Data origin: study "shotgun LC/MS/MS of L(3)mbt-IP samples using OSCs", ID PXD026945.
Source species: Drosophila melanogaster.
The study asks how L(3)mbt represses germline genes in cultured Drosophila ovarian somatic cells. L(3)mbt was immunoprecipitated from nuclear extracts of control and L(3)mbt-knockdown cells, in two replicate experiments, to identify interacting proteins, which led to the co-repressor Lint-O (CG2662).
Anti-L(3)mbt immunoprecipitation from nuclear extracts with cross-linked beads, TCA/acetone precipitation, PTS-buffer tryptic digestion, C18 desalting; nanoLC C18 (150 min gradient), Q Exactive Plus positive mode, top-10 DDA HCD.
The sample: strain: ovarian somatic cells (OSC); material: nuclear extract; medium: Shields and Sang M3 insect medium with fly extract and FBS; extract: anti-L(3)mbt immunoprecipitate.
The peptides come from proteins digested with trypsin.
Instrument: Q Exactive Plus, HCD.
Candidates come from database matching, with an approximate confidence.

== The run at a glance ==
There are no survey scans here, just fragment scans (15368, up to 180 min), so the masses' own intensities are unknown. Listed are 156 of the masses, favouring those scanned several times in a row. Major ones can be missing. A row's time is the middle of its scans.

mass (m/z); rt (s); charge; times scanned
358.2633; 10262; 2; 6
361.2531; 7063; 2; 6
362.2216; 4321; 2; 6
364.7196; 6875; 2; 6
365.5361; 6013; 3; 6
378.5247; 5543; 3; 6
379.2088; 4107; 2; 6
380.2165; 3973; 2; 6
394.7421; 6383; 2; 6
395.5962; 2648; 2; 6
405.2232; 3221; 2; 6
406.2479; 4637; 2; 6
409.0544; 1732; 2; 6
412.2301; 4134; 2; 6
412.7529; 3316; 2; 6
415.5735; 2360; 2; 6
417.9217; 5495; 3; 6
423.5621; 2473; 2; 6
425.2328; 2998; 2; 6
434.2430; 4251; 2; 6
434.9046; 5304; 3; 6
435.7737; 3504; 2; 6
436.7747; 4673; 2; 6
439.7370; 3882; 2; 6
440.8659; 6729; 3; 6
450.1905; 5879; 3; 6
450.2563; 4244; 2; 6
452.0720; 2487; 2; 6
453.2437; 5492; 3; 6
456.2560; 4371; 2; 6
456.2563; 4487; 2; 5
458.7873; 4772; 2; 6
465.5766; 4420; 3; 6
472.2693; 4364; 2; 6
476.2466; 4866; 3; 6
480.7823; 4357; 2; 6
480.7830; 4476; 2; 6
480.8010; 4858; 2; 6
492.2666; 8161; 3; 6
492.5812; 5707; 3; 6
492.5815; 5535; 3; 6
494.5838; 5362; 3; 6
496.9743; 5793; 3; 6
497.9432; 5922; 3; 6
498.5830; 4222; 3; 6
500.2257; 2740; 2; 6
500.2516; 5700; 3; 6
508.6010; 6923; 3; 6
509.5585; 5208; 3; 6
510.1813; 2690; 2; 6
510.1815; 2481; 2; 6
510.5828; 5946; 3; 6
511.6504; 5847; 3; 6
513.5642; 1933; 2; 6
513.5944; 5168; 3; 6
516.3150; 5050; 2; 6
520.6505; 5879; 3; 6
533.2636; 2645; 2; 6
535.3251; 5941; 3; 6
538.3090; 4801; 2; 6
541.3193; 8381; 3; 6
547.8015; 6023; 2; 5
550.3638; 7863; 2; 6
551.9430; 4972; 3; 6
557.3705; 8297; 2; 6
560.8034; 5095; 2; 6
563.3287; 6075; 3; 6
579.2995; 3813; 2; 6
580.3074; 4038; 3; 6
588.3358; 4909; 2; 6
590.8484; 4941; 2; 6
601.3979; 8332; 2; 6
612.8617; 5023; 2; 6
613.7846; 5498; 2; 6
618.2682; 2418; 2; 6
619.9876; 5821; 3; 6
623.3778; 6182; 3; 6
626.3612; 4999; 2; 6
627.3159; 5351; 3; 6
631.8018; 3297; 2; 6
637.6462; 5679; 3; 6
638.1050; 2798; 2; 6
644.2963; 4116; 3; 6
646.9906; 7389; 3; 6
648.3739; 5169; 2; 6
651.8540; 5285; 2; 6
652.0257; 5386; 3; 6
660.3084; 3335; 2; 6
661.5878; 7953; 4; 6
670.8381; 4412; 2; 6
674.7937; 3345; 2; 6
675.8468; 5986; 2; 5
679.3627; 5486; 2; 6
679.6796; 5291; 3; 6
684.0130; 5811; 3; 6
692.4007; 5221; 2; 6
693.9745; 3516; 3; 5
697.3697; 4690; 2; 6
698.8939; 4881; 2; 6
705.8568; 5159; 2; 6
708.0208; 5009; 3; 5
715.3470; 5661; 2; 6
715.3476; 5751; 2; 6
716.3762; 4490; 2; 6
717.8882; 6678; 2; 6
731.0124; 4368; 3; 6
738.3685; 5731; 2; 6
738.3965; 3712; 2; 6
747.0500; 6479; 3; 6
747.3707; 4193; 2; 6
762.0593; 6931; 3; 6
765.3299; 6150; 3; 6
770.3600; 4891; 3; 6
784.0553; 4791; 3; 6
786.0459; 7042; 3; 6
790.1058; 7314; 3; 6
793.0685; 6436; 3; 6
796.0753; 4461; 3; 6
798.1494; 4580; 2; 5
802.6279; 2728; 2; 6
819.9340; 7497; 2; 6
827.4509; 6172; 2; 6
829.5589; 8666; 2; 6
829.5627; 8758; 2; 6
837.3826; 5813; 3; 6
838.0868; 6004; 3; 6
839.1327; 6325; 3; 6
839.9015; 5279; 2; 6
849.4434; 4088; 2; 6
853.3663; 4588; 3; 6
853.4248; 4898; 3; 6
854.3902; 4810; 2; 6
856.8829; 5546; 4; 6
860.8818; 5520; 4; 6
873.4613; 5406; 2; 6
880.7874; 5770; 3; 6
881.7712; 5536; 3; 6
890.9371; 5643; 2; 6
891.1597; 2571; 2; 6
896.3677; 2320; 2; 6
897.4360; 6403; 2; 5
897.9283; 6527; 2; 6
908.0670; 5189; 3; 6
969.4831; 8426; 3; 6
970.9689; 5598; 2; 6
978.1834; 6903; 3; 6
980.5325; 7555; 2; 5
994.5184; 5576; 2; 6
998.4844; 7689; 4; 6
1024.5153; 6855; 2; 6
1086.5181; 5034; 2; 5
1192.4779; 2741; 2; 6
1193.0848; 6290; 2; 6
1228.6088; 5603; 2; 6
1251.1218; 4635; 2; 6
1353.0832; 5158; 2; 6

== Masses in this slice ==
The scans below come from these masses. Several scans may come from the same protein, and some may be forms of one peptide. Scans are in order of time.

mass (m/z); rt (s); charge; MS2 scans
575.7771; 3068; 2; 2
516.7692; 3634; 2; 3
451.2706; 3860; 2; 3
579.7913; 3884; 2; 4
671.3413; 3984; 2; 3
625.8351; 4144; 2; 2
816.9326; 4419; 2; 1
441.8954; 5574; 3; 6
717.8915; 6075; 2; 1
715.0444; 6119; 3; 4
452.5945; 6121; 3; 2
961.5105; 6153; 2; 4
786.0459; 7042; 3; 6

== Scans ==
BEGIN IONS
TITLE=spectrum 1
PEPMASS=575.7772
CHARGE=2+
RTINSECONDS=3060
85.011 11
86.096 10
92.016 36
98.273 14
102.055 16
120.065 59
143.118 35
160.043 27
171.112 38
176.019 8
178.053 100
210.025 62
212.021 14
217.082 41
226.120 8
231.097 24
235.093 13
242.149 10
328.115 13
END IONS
What it could be:
  VAATETITEDT (90%)
Protein: DNA-binding protein Ets97D (Ets97D, Q04688)
Interpreted peaks:
ion	m/z
y1	120.065
y2	235.093
b2	171.112
b3	242.149
y1-H2O	102.055
y2-H2O	217.082
a2	143.118
int TE	231.097
immonium L/I	86.096

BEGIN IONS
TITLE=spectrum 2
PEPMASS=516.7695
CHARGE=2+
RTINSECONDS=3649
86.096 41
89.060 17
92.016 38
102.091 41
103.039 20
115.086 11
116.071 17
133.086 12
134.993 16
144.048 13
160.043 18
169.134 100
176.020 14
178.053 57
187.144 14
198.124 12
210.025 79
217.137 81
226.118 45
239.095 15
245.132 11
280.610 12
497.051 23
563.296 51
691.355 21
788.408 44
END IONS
What it could be:
  IMPQSVMAR (90%)
Protein: L(3)mbt interacting protein 1, isoform A (Lint-1, Q9VZ22)
Interpreted peaks:
ion	m/z
y5	563.296
y6	691.355
y7	788.408
b2	245.132
a2	217.137
immonium L/I	86.096

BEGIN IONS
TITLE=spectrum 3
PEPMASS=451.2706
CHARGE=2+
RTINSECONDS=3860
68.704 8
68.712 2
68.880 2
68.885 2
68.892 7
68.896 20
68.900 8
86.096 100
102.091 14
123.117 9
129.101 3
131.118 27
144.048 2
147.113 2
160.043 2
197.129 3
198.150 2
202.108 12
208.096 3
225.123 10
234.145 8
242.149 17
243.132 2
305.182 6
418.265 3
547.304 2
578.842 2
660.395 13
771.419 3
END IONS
What it could be:
  LQLELASK (99%)
Protein: Regulatory protein zeste (apt-RB, D3DMD0)
Interpreted peaks:
ion	m/z
y1	147.113
y2	234.145
y3	305.182
y4	418.265
y5	547.304
y6	660.395
b2	242.149
y1-H2O	129.101
y7-NH3	771.419
b2-NH3	225.123
int LE	243.132
immonium L/I	86.096

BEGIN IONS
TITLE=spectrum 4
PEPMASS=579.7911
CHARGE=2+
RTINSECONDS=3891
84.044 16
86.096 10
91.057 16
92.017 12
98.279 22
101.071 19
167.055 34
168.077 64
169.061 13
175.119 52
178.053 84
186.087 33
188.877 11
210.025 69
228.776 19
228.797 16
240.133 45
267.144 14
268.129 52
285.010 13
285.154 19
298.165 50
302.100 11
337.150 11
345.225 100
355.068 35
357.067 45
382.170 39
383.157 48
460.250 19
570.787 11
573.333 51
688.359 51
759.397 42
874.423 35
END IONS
What it could be: none found

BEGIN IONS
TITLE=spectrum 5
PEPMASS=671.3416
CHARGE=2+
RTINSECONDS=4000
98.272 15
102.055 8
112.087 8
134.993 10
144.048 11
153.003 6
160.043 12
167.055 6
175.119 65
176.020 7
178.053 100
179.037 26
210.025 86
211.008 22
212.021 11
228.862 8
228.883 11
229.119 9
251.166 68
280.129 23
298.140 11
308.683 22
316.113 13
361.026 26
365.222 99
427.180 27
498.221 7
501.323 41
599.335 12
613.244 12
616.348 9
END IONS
What it could be: unidentified

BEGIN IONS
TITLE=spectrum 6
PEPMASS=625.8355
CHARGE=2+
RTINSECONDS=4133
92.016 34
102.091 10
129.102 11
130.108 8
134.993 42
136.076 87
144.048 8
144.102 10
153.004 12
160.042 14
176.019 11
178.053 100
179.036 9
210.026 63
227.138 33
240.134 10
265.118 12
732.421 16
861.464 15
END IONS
What it could be:
  [Acetyl]-ALYETVEKGAK (90%)
Protein: Inorganic pyrophosphatase (Nurf-38, O77460)
Interpreted peaks:
ion	m/z
y7	732.421
y8	861.464
b2	227.138
y1-H2O	129.102
immonium Y	136.076

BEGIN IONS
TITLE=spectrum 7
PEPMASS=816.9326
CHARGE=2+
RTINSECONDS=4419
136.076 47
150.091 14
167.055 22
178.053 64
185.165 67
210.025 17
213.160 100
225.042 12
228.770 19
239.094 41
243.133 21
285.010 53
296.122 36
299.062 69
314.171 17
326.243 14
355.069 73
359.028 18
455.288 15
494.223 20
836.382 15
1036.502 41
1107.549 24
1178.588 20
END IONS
What it could be:
  VILEAASIDRAPTYN (99%)
Protein: GH05836p (Dmel\CG10139, Q7K5M2)
Interpreted peaks:
ion	m/z
y2	296.122
y4	494.223
y7	836.382
y9	1036.502
y10	1107.549
y11	1178.588
b2	213.160
b3	326.243
b4	455.288
a2	185.165
int LE	243.133
int LEA	314.171
immonium Y	136.076

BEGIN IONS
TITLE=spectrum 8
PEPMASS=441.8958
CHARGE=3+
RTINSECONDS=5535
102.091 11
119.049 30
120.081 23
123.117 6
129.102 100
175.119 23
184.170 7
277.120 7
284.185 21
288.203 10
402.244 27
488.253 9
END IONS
What it could be:
  EFAEQQRMRK as its M+1 isotope (60%)
Protein: Centrosome-associated zinc finger protein Cp190 (Cp190, Q24478), if the peptide is right
Interpreted peaks:
ion	m/z
y7^2	488.253
b2	277.120
y1-H2O	129.102
immonium F	120.081

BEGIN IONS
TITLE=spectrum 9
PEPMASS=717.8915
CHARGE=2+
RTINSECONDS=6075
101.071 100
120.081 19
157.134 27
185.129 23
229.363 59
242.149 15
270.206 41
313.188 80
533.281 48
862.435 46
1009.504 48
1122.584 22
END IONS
What it could be:
  ALQIFSLEPNFR (90%)
Protein: Regulatory protein zeste (Dmel\CG15107, A0A0B4KFV4)
Interpreted peaks:
ion	m/z
y4	533.281
y7	862.435
y8	1009.504
y9	1122.584
b2	185.129
b3	313.188
a2	157.134
int LQ	242.149
immonium Q	101.071
immonium F	120.081

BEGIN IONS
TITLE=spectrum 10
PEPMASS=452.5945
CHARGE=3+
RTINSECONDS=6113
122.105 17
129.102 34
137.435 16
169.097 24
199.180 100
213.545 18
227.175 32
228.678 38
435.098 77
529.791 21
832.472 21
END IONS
What it could be:
  LLAPEEVFRGPK (90%)
Protein: U3 small nucleolar ribonucleoprotein protein MPP10 (Dmel\CG13097, Q9VLK1)
Interpreted peaks:
ion	m/z
y7	832.472
y9^2	529.791
b2	227.175
y1-H2O	129.102
a2	199.180
int AP	169.097

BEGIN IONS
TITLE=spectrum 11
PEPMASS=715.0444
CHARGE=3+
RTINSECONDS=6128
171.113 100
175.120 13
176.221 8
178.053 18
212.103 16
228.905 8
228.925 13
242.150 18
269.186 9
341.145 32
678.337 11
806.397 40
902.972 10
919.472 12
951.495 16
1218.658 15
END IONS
What it could be:
  VAAPNETEIVSILQNTC[Carbamidomethyl]KR (90%)
Protein: Replication factor C subunit 3 (RfC38, Q7KLW6)
Interpreted peaks:
ion	m/z
y1	175.120
y5	678.337
y6	806.397
y7	919.472
y10	1218.658
y15^2	902.972
y16^2	951.495
b2	171.113
b3	242.150
int PN	212.103
int PNE	341.145

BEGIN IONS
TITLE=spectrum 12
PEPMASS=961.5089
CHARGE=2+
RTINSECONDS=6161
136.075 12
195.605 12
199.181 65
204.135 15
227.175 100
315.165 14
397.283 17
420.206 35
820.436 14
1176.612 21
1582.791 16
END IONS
What it could be:
  LLIGYDANELSTLVSEGK (90%)
Protein: DNA-binding protein Ets97D (Ets97D, Q04688)
Interpreted peaks:
ion	m/z
y2	204.135
y4	420.206
y8	820.436
y11	1176.612
b2	227.175
b4	397.283
y3-H2O	315.165
a2	199.181
immonium Y	136.075

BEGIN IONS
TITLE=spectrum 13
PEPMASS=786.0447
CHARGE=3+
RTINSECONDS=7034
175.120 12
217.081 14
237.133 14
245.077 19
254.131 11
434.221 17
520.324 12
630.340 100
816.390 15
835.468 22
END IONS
What it could be:
  VHALVSEVFDEQADADPVQMR (90%)
Protein: L(3)mbt interacting protein 1, isoform A (Lint-1, Q9VZ22)
Interpreted peaks:
ion	m/z
y1	175.120
y3	434.221
y5	630.340
y7	816.390
b2	237.133
b5	520.324
b8	835.468
int SE	217.081
int DE	245.077

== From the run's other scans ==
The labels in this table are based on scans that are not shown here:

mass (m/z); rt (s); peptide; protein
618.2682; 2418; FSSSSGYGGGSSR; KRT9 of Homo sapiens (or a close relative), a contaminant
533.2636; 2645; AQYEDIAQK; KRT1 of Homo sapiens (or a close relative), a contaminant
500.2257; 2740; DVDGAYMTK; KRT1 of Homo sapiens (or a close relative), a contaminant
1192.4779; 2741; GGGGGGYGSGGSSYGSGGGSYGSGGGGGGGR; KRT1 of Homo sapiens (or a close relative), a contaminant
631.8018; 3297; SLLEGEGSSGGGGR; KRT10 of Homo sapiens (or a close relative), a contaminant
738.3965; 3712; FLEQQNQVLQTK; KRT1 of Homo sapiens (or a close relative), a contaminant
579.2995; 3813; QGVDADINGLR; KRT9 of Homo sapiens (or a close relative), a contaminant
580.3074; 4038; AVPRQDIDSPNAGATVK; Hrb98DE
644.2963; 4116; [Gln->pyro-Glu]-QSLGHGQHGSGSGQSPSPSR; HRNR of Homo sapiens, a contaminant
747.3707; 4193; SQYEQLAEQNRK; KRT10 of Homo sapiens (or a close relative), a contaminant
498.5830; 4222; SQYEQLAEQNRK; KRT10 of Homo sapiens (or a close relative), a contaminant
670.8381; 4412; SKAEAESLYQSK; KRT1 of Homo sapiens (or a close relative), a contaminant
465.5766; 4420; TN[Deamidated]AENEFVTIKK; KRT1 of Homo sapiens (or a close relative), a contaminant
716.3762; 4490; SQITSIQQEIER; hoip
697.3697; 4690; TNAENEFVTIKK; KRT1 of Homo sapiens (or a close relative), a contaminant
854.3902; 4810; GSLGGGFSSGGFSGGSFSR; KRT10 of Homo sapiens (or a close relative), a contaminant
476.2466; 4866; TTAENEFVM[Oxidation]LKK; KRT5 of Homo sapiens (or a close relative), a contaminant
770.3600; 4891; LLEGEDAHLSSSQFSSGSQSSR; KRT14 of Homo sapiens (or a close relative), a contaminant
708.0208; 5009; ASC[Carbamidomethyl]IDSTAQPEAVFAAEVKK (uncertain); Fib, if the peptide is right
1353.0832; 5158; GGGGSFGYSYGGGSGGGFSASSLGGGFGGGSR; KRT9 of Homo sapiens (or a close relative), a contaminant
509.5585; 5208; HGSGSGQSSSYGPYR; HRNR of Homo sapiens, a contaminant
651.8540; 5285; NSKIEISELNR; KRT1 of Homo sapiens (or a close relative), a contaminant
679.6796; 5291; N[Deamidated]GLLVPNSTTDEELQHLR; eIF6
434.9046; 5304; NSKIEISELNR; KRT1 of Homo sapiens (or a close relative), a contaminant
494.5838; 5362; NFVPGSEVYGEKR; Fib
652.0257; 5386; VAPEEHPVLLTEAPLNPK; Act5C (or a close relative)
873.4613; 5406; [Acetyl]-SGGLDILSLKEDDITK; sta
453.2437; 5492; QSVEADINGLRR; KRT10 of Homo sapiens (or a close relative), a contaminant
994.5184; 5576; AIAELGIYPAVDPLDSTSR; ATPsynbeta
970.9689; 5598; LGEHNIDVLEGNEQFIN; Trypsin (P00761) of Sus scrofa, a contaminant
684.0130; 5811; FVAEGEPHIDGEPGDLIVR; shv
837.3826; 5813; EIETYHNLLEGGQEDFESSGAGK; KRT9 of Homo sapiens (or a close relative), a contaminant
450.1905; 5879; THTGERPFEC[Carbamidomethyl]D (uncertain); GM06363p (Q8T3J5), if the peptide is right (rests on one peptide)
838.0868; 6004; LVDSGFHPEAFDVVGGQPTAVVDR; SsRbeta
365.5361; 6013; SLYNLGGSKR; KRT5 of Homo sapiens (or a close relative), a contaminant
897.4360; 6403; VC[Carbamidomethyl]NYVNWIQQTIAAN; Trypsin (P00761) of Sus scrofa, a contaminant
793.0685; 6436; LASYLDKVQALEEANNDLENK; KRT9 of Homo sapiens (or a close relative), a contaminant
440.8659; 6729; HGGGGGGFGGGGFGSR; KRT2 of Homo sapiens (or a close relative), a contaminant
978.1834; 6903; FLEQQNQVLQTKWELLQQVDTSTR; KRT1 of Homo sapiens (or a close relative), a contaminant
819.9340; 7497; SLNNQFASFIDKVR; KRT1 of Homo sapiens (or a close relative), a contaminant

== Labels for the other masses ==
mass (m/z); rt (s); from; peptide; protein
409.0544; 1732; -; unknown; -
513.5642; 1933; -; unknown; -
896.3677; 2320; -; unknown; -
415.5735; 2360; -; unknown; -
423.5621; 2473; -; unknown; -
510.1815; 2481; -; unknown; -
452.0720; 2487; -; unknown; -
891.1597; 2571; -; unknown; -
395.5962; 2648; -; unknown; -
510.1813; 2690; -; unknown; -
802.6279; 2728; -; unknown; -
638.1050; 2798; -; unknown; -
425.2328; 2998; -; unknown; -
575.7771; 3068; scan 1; VAATETITEDT; Ets97D
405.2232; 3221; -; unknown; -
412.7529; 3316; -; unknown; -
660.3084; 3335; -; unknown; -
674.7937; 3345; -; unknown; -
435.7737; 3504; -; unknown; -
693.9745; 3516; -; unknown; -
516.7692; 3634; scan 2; IMPQSVMAR; Lint-1
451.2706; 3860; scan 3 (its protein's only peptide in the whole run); LQLELASK; apt-RB (rests on one peptide)
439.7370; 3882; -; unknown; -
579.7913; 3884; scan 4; unknown; -
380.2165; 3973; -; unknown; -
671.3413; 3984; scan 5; unknown; -
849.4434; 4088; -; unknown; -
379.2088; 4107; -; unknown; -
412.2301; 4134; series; likely a PEG-type polymer or detergent, in a series 44.026 Da apart in neutral mass; -
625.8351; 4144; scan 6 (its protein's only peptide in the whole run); [Acetyl]-ALYETVEKGAK; Nurf-38 (rests on one peptide)
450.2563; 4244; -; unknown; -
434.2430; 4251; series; likely a PEG-type polymer or detergent, in a series 44.026 Da apart in neutral mass; -
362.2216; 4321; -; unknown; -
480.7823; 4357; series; likely a PEG-type polymer or detergent, in a series 44.026 Da apart in neutral mass; -
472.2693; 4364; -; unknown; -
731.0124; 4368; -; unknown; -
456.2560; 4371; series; likely a PEG-type polymer or detergent, in a series 44.026 Da apart in neutral mass; -
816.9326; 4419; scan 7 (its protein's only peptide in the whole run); VILEAASIDRAPTYN; GH05836p (Q7K5M2) (rests on one peptide)
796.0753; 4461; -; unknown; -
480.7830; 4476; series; likely a PEG-type polymer or detergent, in a series 44.026 Da apart in neutral mass; -
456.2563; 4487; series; likely a PEG-type polymer or detergent, in a series 44.026 Da apart in neutral mass; -
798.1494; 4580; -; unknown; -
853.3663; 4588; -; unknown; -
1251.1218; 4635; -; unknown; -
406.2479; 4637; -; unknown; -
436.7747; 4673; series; likely a PEG-type polymer or detergent, in a series 44.026 Da apart in neutral mass; -
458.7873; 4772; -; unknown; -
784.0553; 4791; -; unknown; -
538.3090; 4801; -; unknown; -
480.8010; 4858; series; likely a PEG-type polymer or detergent, in a series 44.026 Da apart in neutral mass; -
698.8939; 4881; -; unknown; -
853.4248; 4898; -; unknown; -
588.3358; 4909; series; likely a PEG-type polymer or detergent, in a series 44.026 Da apart in neutral mass; -
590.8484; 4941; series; likely a PEG-type polymer or detergent, in a series 44.026 Da apart in neutral mass; -
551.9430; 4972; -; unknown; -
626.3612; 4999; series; likely a PEG-type polymer or detergent, in a series 44.026 Da apart in neutral mass; -
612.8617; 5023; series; likely a PEG-type polymer or detergent, in a series 44.026 Da apart in neutral mass; -
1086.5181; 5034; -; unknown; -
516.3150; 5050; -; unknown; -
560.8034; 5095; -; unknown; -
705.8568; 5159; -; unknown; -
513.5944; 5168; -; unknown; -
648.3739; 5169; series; likely a PEG-type polymer or detergent, in a series 44.026 Da apart in neutral mass; -
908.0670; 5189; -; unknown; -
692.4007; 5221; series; likely a PEG-type polymer or detergent, in a series 44.026 Da apart in neutral mass; -
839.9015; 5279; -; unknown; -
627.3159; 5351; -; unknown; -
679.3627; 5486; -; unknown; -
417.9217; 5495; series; likely a PEG-type polymer or detergent, in a series 44.026 Da apart in neutral mass; -
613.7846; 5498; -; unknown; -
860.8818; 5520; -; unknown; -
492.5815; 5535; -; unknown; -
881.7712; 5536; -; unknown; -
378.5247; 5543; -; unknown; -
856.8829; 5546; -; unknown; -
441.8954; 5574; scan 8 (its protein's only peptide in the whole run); EFAEQQRMRK as its M+1 isotope (uncertain); Cp190, if the peptide is right (rests on one peptide)
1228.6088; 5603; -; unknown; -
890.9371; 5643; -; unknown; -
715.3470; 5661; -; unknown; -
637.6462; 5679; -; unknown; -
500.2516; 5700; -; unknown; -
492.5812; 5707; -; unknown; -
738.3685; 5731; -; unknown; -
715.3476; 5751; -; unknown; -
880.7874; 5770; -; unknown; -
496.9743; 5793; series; likely a PEG-type polymer or detergent, in a series 44.026 Da apart in neutral mass; -
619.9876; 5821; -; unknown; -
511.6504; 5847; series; likely a PEG-type polymer or detergent, in a series 44.026 Da apart in neutral mass; -
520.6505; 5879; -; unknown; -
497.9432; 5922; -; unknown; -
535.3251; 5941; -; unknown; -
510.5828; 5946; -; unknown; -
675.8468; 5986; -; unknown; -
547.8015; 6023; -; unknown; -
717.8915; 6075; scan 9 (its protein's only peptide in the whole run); ALQIFSLEPNFR; Regulatory protein zeste (A0A0B4KFV4) (rests on one peptide)
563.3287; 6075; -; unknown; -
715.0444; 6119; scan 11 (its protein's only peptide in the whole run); VAAPNETEIVSILQNTC[Carbamidomethyl]KR; RfC38 (rests on one peptide)
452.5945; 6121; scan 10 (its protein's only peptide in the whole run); LLAPEEVFRGPK; U3 small nucleolar ribonucleoprotein protein MPP10 (Q9VLK1) (rests on one peptide)
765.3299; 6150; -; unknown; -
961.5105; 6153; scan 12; LLIGYDANELSTLVSEGK; Ets97D
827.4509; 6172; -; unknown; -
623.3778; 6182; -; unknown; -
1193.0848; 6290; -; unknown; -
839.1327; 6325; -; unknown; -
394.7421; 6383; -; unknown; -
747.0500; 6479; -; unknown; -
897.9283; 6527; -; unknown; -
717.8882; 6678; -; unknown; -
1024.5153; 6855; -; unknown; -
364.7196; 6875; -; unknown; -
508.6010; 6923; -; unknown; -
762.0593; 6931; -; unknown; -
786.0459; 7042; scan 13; VHALVSEVFDEQADADPVQMR; Lint-1
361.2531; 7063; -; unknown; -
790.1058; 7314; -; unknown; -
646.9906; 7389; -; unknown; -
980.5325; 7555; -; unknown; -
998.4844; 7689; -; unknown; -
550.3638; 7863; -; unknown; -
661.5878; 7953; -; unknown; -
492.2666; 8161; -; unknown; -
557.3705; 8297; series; likely a PEG-type polymer or detergent, in a series 44.026 Da apart in neutral mass; -
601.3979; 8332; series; likely a PEG-type polymer or detergent, in a series 44.026 Da apart in neutral mass; -
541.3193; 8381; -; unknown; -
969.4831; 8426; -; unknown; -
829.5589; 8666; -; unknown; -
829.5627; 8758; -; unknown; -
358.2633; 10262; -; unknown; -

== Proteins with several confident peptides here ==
- Scans 1 and 12: 2 peptides of DNA-binding protein Ets97D (Ets97D, Q04688). These scans cover residues 431-448 and 454-464 of its 464 residues.
- Scans 2 and 13: 2 peptides of L(3)mbt interacting protein 1, isoform A (Lint-1, Q9VZ22). These scans cover residues 44-64 and 130-138 of its 602 residues.